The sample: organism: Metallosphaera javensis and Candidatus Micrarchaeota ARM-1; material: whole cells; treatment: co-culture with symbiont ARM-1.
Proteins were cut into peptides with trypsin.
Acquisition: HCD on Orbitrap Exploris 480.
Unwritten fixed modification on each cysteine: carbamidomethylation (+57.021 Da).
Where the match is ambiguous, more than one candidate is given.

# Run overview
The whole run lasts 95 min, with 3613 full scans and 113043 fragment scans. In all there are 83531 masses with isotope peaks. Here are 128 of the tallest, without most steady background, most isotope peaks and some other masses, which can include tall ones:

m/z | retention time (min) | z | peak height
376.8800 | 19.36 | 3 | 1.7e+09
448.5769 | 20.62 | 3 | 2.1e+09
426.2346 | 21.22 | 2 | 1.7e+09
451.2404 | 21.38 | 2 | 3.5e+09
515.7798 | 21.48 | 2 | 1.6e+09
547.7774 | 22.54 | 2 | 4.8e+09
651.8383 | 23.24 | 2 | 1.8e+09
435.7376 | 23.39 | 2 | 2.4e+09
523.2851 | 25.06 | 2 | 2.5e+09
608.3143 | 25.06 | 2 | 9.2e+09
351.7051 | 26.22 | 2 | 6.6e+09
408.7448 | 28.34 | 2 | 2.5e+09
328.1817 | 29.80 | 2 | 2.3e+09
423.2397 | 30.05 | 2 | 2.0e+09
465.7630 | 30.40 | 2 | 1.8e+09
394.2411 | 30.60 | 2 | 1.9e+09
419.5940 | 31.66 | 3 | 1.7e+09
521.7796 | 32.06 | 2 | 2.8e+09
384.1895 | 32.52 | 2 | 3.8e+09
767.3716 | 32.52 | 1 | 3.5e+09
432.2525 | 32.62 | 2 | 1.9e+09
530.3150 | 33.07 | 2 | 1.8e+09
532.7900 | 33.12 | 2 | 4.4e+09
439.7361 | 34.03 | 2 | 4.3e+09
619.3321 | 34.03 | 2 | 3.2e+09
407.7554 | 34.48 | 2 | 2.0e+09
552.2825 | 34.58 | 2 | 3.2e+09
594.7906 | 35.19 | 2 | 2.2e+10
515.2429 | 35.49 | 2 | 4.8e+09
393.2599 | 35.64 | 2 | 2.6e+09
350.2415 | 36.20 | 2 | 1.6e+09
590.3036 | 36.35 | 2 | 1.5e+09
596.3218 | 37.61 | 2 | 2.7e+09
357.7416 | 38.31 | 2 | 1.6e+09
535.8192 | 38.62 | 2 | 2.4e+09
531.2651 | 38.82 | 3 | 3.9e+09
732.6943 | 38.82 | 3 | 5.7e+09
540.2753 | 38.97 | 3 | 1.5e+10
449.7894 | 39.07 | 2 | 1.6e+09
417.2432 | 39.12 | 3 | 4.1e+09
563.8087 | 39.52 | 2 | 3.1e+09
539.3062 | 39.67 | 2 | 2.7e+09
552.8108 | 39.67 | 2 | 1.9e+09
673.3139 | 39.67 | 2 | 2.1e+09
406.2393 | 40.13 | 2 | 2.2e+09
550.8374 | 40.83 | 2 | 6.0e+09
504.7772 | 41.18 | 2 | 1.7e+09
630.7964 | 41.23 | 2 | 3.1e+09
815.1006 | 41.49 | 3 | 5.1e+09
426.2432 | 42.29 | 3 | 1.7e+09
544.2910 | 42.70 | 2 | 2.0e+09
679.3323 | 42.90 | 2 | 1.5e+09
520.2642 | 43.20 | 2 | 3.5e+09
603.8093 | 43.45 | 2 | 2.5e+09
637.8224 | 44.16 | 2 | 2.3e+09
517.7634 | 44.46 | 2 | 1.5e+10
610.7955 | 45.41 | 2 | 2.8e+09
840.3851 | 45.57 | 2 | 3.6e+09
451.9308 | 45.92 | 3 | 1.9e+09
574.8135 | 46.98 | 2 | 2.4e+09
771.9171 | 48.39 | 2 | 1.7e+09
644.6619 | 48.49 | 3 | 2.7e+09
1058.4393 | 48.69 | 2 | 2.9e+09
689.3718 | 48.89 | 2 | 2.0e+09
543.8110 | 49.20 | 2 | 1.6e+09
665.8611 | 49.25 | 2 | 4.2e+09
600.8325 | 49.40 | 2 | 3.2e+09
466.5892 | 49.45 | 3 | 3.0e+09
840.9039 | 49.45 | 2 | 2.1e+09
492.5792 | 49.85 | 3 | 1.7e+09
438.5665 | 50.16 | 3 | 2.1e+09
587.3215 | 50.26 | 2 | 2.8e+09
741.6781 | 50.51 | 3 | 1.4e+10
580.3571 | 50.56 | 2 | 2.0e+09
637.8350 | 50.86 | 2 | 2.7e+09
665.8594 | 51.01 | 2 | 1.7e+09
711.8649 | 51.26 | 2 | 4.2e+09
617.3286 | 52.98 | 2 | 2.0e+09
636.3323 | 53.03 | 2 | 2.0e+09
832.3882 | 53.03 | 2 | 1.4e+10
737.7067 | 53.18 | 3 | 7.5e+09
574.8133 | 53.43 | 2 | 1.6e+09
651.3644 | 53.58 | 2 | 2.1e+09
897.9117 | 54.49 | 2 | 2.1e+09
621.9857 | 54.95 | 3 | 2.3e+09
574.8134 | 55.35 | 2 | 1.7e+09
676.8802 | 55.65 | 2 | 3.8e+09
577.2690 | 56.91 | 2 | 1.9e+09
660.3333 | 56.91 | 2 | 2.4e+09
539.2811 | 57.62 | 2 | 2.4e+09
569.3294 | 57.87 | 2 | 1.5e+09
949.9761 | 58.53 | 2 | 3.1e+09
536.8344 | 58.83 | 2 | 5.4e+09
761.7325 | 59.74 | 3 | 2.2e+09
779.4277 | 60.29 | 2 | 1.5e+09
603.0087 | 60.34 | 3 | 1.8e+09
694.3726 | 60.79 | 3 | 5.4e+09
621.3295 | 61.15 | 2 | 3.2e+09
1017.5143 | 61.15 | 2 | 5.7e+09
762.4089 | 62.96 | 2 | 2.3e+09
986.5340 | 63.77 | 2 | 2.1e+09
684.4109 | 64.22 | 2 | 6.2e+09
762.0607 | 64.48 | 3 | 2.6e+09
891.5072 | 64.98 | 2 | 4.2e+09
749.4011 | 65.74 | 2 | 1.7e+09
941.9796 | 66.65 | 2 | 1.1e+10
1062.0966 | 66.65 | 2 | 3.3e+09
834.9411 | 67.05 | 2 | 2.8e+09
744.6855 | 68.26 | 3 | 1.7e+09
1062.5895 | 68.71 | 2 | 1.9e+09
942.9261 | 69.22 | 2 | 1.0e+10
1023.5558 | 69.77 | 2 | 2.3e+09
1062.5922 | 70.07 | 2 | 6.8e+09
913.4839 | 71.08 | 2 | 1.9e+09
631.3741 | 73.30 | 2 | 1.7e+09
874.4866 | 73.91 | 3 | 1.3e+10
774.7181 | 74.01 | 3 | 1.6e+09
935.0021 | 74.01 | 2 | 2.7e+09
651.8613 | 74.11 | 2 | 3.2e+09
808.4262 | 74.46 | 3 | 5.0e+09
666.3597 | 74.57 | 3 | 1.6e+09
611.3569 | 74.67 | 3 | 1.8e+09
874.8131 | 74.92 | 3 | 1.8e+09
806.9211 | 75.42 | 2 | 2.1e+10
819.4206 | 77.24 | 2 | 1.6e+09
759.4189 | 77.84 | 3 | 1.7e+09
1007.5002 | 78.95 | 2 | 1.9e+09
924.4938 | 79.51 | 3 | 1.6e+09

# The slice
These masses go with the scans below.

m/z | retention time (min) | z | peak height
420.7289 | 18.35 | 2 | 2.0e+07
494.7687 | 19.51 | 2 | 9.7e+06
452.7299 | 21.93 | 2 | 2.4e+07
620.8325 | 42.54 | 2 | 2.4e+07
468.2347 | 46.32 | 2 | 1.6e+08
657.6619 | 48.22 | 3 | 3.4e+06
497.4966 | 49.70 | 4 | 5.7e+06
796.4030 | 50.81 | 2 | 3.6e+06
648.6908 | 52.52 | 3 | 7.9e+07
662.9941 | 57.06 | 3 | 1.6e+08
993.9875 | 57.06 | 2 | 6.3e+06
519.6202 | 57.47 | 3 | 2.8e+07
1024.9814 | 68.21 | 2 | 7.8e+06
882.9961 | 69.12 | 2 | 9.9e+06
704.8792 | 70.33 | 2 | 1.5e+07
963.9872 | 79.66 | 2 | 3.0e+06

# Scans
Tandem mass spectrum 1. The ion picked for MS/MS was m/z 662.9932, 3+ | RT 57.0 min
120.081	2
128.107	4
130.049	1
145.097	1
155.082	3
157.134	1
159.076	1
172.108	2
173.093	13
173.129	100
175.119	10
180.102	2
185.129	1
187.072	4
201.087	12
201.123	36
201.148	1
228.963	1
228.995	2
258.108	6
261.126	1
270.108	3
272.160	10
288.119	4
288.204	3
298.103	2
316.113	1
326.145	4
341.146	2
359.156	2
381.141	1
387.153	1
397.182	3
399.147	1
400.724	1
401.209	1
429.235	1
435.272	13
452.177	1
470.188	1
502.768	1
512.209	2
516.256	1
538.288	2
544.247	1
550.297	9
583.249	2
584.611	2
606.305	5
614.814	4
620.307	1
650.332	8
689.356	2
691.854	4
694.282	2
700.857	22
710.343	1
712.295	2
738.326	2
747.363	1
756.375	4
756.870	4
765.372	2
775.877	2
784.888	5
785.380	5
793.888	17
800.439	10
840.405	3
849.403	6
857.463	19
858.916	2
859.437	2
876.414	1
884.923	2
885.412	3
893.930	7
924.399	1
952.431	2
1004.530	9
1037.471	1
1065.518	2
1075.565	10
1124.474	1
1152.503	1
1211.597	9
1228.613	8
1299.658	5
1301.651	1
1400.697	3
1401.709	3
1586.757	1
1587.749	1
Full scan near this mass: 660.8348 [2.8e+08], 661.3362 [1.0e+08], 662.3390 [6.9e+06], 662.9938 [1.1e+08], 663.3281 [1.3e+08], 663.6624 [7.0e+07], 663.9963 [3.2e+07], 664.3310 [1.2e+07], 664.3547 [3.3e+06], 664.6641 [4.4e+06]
Fragment matches:
175.119 y1
288.204 y2
435.272 y3
550.297 y4
800.439 y6
400.724 y6++
857.463 y7
429.235 y7++
1004.530 y8
502.768 y8++
1075.565 y9
538.288 y9++
1228.613 y10
614.814 y10++
1299.658 y11
650.332 y11++
1400.697 y12
700.857 y12++
765.372 y13++
1586.757 y14
793.888 y14++
893.930 y16++
201.123 b2
272.160 b3
1211.597 y10-NH3
606.305 y10-NH3++
691.854 y12-H2O++
756.375 y13-H2O++
756.870 y13-NH3++
784.888 y14-H2O++
785.380 y14-NH3++
849.403 y15-H2O++
884.923 y16-H2O++
885.412 y16-NH3++
173.129 a2
145.097 int TA-CO
155.082 int TA-H2O
157.134 int IA-CO
159.076 int EG-CO
173.093 int TA
185.129 int IA
187.072 int EG
201.087 int AE
258.108 int AEG
270.108 int GET-H2O
288.119 int GET
298.103 int EGE-H2O
316.113 int EGE
326.145 int TAH[+15.9949]
359.156 int GETA
387.153 int AEGE
397.182 int TAH[+15.9949]A
120.081 F immonium
1401.709 y12 isotope
1587.749 y14 isotope
Candidates:
  SIAEGETAH[+15.9949]AFGHLDFIR [90%]

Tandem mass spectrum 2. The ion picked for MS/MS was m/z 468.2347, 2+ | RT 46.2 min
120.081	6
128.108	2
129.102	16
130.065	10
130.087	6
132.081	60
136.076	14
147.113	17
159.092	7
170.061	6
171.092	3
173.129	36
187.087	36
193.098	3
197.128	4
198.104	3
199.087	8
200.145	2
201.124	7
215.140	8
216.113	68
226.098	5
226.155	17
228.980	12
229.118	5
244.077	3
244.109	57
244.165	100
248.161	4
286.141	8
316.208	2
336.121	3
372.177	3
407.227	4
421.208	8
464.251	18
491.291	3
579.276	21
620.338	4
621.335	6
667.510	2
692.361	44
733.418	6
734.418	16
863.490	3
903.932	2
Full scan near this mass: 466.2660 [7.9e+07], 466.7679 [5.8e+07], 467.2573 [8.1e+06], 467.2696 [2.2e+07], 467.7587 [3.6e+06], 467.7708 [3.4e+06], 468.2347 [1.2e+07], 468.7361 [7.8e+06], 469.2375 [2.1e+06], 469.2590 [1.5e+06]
Fragment matches:
147.113 y1
244.165 y2
407.227 y3
464.251 y4
579.276 y5
692.361 y6
244.109 b2
129.102 y1-H2O
130.087 y1-NH3
226.155 y2-H2O
226.098 b2-H2O
216.113 a2
201.124 int LD-CO
229.118 int LD
286.141 int LDG
336.121 int DGY
136.076 Y immonium
159.092 W immonium
Candidates:
  GWLDGYPK [99%]

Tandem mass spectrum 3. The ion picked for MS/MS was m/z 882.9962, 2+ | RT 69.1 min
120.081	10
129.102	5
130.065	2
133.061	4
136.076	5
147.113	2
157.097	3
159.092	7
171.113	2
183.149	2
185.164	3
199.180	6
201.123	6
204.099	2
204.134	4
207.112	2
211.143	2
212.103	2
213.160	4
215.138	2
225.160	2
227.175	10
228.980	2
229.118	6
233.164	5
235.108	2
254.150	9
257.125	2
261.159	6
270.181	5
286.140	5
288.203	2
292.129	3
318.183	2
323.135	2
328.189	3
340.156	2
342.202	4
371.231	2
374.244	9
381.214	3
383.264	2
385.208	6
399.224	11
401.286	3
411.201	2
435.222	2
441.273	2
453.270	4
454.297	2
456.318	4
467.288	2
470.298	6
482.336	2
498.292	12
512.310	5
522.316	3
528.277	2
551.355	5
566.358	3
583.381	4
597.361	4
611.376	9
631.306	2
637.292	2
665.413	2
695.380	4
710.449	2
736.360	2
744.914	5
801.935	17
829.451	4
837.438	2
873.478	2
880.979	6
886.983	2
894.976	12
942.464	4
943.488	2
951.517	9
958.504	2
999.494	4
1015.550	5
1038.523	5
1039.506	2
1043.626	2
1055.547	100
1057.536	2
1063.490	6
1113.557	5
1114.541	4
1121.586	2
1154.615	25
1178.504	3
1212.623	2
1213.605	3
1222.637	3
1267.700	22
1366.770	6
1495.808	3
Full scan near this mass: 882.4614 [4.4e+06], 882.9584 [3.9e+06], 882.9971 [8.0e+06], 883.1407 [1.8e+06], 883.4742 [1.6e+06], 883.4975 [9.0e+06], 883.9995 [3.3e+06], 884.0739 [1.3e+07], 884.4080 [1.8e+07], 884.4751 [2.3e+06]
Fragment matches:
288.203 y2
401.286 y3
829.451 y7
1055.547 y9
528.277 y9++
1154.615 y10
1267.700 y11
1366.770 y12
1495.808 y13
171.113 b2
270.181 b3
399.224 b4
498.292 b5
611.376 b6
710.449 b7
1038.523 y9-NH3
381.214 b4-H2O
371.231 a4
470.298 a5
583.381 a6
129.102 int GV-CO
157.097 int GV
185.164 int VL-CO
201.123 int VE-CO
213.160 int VL
229.118 int VE
286.140 int GVE
328.189 int VEV
342.202 int EVL
385.208 int GVEV
441.273 int VEVL
Candidates:
  LGVEVLVPENGQEIRL [99%]

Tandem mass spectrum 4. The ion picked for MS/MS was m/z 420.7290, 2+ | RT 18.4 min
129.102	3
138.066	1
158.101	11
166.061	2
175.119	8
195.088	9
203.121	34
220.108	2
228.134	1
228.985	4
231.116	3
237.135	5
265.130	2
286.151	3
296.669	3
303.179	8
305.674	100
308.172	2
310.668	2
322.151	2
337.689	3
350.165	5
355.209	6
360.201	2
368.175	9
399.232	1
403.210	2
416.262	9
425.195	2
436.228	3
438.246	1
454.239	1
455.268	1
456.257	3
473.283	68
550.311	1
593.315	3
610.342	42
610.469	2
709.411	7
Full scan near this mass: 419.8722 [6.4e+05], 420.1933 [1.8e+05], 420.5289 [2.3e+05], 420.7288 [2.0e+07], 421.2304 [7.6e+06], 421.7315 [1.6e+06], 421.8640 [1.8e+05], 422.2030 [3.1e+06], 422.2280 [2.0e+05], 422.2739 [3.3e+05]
Fragment matches:
175.119 y1
303.179 y3
416.262 y4
473.283 y5
610.342 y6
305.674 y6++
709.411 y7
355.209 y7++
231.116 b2
368.175 b3
425.195 b4
286.151 y3-NH3
399.232 y4-NH3
456.257 y5-NH3
593.315 y6-NH3
350.165 b3-H2O
203.121 a2
195.088 int HG
228.134 int GIG
237.135 int VH
308.172 int HGI
Candidates:
  MVHGIGAR [99%]

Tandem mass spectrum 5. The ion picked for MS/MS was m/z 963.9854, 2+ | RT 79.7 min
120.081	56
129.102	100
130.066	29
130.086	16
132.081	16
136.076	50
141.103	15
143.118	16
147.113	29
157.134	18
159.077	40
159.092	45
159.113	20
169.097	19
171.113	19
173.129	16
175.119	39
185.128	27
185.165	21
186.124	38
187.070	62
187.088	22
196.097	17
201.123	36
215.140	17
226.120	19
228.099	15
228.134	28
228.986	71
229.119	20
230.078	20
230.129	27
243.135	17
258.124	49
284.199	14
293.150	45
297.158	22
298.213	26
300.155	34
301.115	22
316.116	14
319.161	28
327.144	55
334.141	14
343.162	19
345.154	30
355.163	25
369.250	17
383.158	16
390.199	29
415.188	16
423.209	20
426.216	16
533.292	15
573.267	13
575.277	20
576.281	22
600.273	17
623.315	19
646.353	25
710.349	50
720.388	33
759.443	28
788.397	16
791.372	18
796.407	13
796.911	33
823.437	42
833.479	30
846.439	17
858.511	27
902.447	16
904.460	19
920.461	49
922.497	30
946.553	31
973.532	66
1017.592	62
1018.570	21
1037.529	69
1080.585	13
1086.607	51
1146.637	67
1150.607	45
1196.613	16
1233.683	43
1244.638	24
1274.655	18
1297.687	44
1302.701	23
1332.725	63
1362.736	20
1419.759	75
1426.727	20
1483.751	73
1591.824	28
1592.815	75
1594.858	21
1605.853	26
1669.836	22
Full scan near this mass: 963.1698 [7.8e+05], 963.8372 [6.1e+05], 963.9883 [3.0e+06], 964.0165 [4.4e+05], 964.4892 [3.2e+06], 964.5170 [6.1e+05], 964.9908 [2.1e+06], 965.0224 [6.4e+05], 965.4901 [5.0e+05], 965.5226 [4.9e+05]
Fragment matches:
175.119 y1
423.209 y3
623.315 y5
710.349 y6
1669.836 y15
258.124 b2
345.154 b3
791.372 b7
904.460 b8
646.353 y6-CH4SO
1605.853 y15-CH4SO
327.144 b3-H2O
230.129 a2
120.081 F immonium
159.092 W immonium
Candidates:
  AWSIGEFIDVVSSITM[+15.9949]R [70%]
  none of these [30%]

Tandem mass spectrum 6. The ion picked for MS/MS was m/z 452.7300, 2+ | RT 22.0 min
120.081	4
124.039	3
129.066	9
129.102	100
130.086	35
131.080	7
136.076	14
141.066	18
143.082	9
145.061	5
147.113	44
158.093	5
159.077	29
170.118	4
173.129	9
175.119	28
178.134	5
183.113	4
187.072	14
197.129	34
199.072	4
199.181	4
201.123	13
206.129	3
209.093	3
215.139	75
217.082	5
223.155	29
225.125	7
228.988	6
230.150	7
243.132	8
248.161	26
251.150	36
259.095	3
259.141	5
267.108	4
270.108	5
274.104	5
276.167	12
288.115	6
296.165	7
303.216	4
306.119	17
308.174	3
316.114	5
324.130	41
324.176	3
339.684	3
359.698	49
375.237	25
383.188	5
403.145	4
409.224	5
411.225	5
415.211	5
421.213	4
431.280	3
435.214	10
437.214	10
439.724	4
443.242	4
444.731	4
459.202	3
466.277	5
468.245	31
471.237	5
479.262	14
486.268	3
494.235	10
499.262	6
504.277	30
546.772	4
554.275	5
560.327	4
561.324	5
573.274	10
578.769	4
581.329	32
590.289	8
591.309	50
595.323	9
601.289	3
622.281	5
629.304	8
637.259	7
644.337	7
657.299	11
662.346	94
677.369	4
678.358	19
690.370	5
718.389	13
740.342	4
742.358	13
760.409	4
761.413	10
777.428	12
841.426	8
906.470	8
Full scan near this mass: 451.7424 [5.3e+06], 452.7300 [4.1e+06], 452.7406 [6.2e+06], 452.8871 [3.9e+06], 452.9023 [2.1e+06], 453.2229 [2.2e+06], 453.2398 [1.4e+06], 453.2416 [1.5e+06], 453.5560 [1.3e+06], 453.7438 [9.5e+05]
Fragment matches:
147.113 y1
248.161 y2
411.225 y3
468.245 y4
581.329 y5
718.389 y6
359.698 y6++
187.072 b2
324.130 b3
437.214 b4
494.235 b5
657.299 b6
129.102 y1-H2O
130.086 y1-NH3
230.150 y2-H2O
415.211 y7-H2O++
306.119 b3-H2O
740.342 b7-H2O
159.077 a2
629.304 a6
308.174 int HLG
471.237 int HLGY
136.076 Y immonium
Candidates:
  GEHLGYTK [99%]

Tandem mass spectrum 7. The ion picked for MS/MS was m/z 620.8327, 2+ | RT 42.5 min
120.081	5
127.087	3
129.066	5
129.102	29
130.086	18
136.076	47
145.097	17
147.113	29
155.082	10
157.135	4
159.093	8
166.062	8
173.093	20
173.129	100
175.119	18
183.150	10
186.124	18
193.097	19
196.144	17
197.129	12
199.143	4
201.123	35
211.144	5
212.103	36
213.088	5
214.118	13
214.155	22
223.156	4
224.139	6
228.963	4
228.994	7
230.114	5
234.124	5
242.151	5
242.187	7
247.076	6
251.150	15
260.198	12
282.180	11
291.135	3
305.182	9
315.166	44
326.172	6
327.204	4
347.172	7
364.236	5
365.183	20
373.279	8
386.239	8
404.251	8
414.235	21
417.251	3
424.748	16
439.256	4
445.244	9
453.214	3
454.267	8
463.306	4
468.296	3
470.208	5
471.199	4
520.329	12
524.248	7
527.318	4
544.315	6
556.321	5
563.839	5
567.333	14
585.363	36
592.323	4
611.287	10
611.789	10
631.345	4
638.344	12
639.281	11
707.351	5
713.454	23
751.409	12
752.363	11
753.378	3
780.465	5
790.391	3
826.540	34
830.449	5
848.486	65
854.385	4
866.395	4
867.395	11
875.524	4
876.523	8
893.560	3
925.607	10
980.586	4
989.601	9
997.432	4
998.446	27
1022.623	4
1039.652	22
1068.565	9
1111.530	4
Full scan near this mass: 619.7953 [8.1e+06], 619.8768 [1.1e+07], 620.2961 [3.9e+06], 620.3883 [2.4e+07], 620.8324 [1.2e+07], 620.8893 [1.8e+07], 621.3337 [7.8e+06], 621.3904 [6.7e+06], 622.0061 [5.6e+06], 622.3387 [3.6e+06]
Fragment matches:
147.113 y1
305.182 y3
404.251 y4
638.344 y6
848.486 y8
424.748 y8++
1068.565 y10
173.093 b2
230.114 b3
129.102 y1-H2O
130.086 y1-NH3
201.123 y2-NH3
386.239 y4-H2O
155.082 b2-H2O
212.103 b3-H2O
145.097 a2
282.180 int PLA
445.244 int YPLA
544.315 int PLAYV
631.345 int PLAYVS
136.076 Y immonium
Candidates:
  ATGYPLAYVSAK [99%]

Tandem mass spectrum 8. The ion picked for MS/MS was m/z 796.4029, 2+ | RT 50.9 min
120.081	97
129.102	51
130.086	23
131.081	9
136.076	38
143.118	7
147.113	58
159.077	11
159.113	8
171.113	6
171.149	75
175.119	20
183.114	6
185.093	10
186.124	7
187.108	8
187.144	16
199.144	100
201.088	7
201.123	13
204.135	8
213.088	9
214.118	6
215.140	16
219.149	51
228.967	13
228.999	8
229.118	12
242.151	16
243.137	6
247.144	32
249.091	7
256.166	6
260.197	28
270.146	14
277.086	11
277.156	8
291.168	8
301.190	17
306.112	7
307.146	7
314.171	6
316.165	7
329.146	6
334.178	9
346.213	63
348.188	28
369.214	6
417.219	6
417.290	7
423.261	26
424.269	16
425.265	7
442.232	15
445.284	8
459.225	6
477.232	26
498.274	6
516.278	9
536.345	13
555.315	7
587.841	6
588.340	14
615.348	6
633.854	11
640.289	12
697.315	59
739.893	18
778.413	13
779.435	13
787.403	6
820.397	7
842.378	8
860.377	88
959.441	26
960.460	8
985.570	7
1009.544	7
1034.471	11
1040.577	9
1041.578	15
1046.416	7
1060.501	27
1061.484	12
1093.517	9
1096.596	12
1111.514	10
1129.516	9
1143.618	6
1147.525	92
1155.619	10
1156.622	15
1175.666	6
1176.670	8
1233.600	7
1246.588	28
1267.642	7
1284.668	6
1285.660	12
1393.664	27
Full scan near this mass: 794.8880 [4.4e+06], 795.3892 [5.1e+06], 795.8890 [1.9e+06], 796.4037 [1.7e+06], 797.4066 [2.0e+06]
Fragment matches:
147.113 y1
204.135 y2
291.168 y3
348.188 y4
477.232 y5
640.289 y6
697.315 y7
860.377 y8
959.441 y9
1060.501 y10
1147.525 y11
1246.588 y12
1393.664 y13
199.144 b2
346.213 b3
445.284 b4
129.102 y1-H2O
130.086 y1-NH3
186.124 y2-H2O
187.108 y2-NH3
459.225 y5-H2O
842.378 y8-H2O
1129.516 y11-H2O
615.348 b6-H2O
171.149 a2
417.290 a4
787.403 p-H2O++
183.114 int TV-H2O
201.123 int TV
219.149 int VF-CO
247.144 int VF
316.165 int FVS-H2O
334.178 int FVS
120.081 F immonium
136.076 Y immonium
Candidates:
  VVFVSTVYGYEGSGK [99%]

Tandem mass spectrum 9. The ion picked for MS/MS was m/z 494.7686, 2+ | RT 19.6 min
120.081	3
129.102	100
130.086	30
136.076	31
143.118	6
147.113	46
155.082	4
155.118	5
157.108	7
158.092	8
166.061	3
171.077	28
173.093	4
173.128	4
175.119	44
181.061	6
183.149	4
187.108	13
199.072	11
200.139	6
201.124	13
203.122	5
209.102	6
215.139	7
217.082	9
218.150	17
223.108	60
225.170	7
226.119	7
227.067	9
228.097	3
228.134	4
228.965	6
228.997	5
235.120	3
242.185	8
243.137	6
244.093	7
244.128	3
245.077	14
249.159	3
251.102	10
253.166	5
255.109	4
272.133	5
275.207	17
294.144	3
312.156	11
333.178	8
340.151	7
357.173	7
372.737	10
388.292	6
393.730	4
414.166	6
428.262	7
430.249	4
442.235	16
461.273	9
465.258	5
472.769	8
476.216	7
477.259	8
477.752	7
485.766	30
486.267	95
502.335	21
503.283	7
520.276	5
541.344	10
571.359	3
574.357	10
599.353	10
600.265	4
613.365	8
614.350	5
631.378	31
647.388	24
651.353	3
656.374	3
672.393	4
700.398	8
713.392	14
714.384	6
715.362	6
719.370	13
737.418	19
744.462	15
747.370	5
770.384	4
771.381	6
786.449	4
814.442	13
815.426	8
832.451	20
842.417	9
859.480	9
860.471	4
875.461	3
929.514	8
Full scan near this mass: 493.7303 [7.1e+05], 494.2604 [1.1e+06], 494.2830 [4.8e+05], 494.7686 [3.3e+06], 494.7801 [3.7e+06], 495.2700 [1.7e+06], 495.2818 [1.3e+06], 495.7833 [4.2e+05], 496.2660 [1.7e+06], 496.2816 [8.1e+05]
Fragment matches:
147.113 y1
275.207 y2
388.292 y3
502.335 y4
631.378 y5
744.462 y6
372.737 y6++
430.249 y7++
245.077 b2
129.102 y1-H2O
130.086 y1-NH3
613.365 y5-H2O
614.350 y5-NH3
227.067 b2-H2O
340.151 b3-H2O
217.082 a2
485.766 p-H2O++
Candidates:
  EDIENLKK [99%]

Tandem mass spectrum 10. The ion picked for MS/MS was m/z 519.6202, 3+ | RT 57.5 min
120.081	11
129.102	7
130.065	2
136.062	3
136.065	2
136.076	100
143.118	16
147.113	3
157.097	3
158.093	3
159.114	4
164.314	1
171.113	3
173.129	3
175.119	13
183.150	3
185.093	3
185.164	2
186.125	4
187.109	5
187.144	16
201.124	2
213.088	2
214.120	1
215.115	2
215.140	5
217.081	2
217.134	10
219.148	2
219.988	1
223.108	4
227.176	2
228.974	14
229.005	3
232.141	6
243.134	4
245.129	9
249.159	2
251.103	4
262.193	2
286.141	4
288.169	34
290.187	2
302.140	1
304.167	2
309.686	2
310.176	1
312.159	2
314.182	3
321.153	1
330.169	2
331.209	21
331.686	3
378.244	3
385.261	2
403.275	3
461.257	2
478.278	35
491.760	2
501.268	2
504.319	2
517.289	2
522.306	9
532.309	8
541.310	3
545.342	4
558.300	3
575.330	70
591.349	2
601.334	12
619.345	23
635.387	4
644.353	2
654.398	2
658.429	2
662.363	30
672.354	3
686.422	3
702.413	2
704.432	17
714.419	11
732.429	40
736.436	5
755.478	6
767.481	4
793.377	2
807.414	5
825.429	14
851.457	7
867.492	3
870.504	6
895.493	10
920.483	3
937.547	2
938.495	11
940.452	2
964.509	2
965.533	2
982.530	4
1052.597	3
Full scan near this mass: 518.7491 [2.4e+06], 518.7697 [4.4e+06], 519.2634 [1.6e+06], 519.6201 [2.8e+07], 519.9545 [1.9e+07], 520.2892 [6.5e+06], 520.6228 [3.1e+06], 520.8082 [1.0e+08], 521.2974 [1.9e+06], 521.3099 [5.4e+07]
Fragment matches:
175.119 y1
232.141 y2
331.209 y3
478.278 y4
575.330 y5
288.169 y5++
662.363 y6
331.686 y6++
825.429 y7
290.187 b2
403.275 b3
532.309 b4
619.345 b5
310.176 b5++
732.429 b6
895.493 b7
982.530 b8
491.760 b8++
158.093 y1-NH3
215.115 y2-NH3
314.182 y3-NH3
461.257 y4-NH3
558.300 y5-NH3
644.353 y6-H2O
807.414 y7-H2O
385.261 b3-H2O
601.334 b5-H2O
714.419 b6-H2O
964.509 b8-H2O
262.193 a2
504.319 a4
591.349 a5
704.432 a6
867.492 a7
129.102 int VG-CO
157.097 int VG
173.129 int SL-CO
185.093 int SP
201.124 int SL
215.140 int LE-CO
217.081 int ES
217.134 int PF-CO
223.108 int YS-CO
243.134 int LE
245.129 int PF
251.103 int YS
304.167 int FVG
330.169 int LES
120.081 F immonium
136.076 Y immonium
Candidates:
  K[+14.0157]FLESLYSPFVGR [90%]

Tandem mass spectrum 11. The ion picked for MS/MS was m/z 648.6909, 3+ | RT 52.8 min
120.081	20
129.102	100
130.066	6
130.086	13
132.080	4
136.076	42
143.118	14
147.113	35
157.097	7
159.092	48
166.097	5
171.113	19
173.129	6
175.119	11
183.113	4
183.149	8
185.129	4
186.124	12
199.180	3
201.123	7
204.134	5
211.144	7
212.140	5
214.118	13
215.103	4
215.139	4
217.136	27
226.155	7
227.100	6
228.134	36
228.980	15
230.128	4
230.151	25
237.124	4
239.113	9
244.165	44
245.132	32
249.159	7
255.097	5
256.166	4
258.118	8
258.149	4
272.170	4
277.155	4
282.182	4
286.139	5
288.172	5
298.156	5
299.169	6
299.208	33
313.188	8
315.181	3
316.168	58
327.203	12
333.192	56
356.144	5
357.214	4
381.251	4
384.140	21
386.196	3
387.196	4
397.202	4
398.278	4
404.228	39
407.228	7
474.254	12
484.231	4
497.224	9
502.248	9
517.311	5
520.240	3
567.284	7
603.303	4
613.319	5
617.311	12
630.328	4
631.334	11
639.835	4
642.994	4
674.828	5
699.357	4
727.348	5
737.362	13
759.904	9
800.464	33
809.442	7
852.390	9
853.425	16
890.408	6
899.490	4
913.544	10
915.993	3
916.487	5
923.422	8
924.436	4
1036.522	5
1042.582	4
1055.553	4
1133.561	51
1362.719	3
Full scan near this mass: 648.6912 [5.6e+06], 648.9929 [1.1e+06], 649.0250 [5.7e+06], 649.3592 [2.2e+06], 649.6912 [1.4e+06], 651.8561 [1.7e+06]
Fragment matches:
147.113 y1
244.165 y2
407.228 y3
737.362 y6
852.390 y7
923.422 y8
1036.522 y9
1133.561 y10
567.284 y10++
631.334 y11++
1362.719 y12
759.904 y14++
809.442 y15++
915.993 y18++
171.113 b2
228.134 b3
327.203 b4
899.490 b18++
129.102 y1-H2O
130.086 y1-NH3
226.155 y2-H2O
143.118 a2
299.208 a4
214.118 int GGV
256.166 int GVV
282.182 int PLA
313.188 int GGVV
357.214 int VGVT
136.076 Y immonium
159.092 W immonium
916.487 y18++ isotope
Candidates:
  LGGVVGVTKPLADSGWYPK [99%]

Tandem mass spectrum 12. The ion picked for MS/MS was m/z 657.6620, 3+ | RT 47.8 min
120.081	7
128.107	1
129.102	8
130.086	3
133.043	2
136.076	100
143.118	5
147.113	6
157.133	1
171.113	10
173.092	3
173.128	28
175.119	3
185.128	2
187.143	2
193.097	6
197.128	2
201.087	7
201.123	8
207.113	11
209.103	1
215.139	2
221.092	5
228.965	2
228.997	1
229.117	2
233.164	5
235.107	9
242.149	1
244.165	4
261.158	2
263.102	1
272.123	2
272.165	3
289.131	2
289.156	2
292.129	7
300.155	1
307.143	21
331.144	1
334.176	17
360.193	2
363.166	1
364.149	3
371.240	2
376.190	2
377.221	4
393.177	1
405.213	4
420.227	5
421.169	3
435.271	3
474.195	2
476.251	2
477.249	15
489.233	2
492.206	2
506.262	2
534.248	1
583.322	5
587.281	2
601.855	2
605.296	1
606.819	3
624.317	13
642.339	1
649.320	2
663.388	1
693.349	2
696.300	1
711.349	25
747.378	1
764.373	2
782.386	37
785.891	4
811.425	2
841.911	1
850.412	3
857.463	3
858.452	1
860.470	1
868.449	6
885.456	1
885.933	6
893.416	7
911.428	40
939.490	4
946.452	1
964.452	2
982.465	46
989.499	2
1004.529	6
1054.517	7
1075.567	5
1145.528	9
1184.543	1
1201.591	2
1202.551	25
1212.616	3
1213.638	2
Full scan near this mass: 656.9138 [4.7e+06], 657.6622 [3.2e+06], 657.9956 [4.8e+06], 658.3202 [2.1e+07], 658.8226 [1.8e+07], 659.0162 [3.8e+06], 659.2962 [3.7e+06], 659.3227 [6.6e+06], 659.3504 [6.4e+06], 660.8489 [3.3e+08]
Against scan 1, this peptide measures about 15.99 Da lighter. The peaks in common include that scan's b2, b3, y1, y3, y7, y8 and y9. Shifted by that mass, divided by the ion's charge: that scan's y10 to 1212.616, y10++ to 606.819, y11++ to 642.339, y14++ to 785.891, y16++ to 885.933.
Fragment matches:
175.119 y1
435.271 y3
663.388 y5
857.463 y7
1004.529 y8
1075.567 y9
1212.616 y10
606.819 y10++
642.339 y11++
785.891 y14++
850.412 y15++
885.933 y16++
201.123 b2
272.165 b3
711.349 b14++
420.227 y7-H2O++
841.911 y15-NH3++
173.128 a2
244.165 a3
120.081 F immonium
Candidates:
  SIAEGETAHAFGHLDFIR [99%]

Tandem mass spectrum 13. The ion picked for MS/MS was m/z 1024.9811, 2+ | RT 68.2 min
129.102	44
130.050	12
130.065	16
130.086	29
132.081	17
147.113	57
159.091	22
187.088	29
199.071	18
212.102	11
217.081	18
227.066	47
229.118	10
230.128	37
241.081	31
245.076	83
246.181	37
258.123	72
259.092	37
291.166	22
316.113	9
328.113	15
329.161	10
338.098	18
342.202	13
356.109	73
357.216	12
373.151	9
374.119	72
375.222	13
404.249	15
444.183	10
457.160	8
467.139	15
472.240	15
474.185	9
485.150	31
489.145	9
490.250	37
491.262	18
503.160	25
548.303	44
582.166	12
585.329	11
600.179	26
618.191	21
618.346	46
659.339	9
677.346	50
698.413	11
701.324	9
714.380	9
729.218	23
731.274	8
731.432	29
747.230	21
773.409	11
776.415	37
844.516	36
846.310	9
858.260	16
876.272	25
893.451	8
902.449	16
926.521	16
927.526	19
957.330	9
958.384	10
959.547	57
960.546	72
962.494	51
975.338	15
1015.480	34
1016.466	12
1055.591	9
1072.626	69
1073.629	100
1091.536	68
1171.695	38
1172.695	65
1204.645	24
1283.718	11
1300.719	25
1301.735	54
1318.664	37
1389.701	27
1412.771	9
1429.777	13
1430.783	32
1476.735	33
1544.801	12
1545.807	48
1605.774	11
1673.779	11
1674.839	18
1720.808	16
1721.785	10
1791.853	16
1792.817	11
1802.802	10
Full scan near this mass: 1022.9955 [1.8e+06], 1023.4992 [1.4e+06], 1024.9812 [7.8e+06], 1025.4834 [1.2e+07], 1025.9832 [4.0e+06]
Fragment matches:
147.113 y1
291.166 y3
404.249 y4
548.303 y6
677.346 y7
776.415 y8
962.494 y9
1091.536 y10
1318.664 y12
1389.701 y13
1476.735 y14
1605.774 y15
1720.808 y16
1791.853 y17
258.123 b2
329.161 b3
444.183 b4
129.102 y1-H2O
130.086 y1-NH3
659.339 y7-H2O
230.128 a2
1016.466 p-NH3++
316.113 int ADE
373.151 int WAD
159.091 W immonium
Candidates:
  AWADESANIEWVEGSLGSK [99%]

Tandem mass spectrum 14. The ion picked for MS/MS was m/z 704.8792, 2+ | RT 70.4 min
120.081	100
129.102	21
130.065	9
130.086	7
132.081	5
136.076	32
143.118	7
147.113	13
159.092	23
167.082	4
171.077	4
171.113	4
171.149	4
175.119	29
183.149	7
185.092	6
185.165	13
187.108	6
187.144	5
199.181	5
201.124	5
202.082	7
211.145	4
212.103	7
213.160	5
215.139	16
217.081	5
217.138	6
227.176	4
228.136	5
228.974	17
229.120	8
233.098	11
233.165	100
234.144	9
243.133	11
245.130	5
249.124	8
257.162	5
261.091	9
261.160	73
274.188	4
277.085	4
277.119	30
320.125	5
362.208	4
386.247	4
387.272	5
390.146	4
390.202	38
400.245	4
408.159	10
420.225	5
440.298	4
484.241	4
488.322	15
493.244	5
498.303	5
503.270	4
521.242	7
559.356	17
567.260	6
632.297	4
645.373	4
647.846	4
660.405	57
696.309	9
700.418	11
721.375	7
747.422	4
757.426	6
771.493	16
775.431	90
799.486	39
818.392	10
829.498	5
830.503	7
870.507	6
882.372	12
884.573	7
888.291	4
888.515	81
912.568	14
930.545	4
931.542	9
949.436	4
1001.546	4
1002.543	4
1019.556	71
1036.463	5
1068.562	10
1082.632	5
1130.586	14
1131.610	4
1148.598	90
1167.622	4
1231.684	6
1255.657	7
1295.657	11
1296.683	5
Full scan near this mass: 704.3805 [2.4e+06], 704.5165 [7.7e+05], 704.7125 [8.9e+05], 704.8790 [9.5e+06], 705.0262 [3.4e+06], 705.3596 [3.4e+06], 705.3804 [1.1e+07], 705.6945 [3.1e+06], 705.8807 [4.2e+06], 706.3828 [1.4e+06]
Fragment matches:
175.119 y1
274.188 y2
387.272 y3
488.322 y4
559.356 y5
660.405 y6
775.431 y7
888.515 y8
1019.556 y9
1148.598 y10
1295.657 y11
261.160 b2
390.202 b3
521.242 b4
257.162 y2-NH3
757.426 y7-H2O
870.507 y8-H2O
1001.546 y9-H2O
1130.586 y10-H2O
233.165 a2
362.208 a3
185.165 int LV-CO
187.144 int TL-CO
201.124 int LD-CO
213.160 int LV
215.139 int TL
217.081 int DT
217.138 int ML-CO
229.120 int LD
245.130 int ML
249.124 int FE-CO
261.091 int EM
277.119 int FE
390.146 int FEM-H2O
408.159 int FEM
120.081 F immonium
1002.543 y9-H2O isotope
Candidates:
  LFEMLDTATLVR [99%]

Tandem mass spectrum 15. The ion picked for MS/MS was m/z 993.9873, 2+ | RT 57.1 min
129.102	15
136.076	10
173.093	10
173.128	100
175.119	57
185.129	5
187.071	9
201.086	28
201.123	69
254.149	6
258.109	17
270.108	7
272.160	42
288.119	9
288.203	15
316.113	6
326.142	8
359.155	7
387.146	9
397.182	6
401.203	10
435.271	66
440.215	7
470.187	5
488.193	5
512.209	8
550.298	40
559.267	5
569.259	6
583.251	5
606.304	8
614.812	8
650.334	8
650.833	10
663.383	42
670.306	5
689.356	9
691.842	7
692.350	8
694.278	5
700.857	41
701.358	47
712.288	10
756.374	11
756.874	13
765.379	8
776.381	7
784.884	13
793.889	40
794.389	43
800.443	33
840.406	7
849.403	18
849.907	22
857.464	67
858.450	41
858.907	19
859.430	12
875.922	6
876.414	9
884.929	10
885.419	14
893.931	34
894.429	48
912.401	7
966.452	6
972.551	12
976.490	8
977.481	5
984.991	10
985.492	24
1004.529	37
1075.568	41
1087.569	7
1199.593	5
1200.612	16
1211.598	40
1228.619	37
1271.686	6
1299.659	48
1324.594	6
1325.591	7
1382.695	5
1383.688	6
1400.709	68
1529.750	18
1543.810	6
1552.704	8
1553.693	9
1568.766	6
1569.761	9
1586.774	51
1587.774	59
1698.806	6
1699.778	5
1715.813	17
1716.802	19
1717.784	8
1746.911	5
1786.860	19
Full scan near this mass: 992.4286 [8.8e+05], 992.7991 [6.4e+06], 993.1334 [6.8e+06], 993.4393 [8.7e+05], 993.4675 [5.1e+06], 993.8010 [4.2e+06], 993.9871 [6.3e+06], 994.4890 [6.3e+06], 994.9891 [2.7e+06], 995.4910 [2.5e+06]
Same neutral mass as scan 1, at another charge and at about the same time. Shared peaks include that scan's y11, y11++, y12, y12++, y13++, y14, y14++ and y16++.
Fragment matches:
175.119 y1
288.203 y2
435.271 y3
550.298 y4
663.383 y5
800.443 y6
857.464 y7
1004.529 y8
1075.568 y9
1228.619 y10
614.812 y10++
1299.659 y11
650.334 y11++
1400.709 y12
700.857 y12++
1529.750 y13
765.379 y13++
1586.774 y14
793.889 y14++
1715.813 y15
1786.860 y16
893.931 y16++
201.123 b2
272.160 b3
401.203 b4
912.401 b9
1324.594 b13
1552.704 b15
1699.778 b16
1211.598 y10-NH3
606.304 y10-NH3++
1382.695 y12-H2O
1383.688 y12-NH3
692.350 y12-NH3++
756.374 y13-H2O++
1568.766 y14-H2O
784.884 y14-H2O++
849.403 y15-H2O++
884.929 y16-H2O++
885.419 y16-NH3++
254.149 b3-H2O
440.215 b5-H2O
569.259 b6-H2O
670.306 b7-H2O
173.128 a2
173.093 int TA
185.129 int IA
187.071 int EG
201.086 int AE
258.109 int AEG
270.108 int GET-H2O
288.119 int GET
316.113 int EGE
359.155 int GETA
397.182 int TAH[+15.9949]A
650.833 y11++ isotope
701.358 y12++ isotope
756.874 y13-H2O++ isotope
794.389 y14++ isotope
849.907 y15-H2O++ isotope
894.429 y16++ isotope
1325.591 b13 isotope
1569.761 y14-H2O isotope
1587.774 y14 isotope
1716.802 y15 isotope
Candidates:
  SIAEGETAH[+15.9949]AFGHLDFIR [90%]

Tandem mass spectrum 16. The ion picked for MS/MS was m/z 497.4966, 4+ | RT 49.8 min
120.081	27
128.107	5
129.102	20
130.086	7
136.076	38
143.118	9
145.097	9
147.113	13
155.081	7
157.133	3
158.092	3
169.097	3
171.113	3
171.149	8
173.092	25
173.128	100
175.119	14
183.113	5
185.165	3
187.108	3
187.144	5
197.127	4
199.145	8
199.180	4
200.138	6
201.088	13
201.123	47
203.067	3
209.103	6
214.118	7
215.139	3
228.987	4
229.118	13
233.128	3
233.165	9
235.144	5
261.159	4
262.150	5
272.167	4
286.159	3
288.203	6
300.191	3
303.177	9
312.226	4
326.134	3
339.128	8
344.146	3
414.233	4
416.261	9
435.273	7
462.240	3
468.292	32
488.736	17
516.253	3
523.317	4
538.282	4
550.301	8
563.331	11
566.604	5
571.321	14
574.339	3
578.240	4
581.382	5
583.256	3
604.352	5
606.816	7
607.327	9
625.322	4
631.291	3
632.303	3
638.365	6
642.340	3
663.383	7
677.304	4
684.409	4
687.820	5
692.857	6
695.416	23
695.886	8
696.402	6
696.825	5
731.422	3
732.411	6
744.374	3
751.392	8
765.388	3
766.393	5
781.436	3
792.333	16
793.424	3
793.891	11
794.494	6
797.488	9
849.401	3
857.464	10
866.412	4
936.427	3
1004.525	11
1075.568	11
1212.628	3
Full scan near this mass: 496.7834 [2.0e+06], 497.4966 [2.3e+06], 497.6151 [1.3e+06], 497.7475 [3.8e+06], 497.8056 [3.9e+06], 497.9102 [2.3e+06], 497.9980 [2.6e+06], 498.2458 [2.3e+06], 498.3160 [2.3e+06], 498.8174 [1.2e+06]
Fragment matches: no ion series assigned
Candidates: unknown

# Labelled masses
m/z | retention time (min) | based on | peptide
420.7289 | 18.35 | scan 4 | MVHGIGAR
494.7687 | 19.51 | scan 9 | EDIENLKK
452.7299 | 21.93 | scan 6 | GEHLGYTK
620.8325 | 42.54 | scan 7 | ATGYPLAYVSAK
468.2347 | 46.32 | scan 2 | GWLDGYPK
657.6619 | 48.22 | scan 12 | SIAEGETAHAFGHLDFIR
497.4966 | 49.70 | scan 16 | unassigned
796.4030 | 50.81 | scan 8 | VVFVSTVYGYEGSGK
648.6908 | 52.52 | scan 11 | LGGVVGVTKPLADSGWYPK
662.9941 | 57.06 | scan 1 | SIAEGETAH[+15.9949]AFGHLDFIR
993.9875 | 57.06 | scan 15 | SIAEGETAH[+15.9949]AFGHLDFIR
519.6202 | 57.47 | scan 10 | K[+14.0157]FLESLYSPFVGR
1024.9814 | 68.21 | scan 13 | AWADESANIEWVEGSLGSK
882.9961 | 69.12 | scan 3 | LGVEVLVPENGQEIRL
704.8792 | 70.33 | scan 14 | LFEMLDTATLVR
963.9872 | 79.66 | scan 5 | AWSIGEFIDVVSSITM[+15.9949]R (uncertain)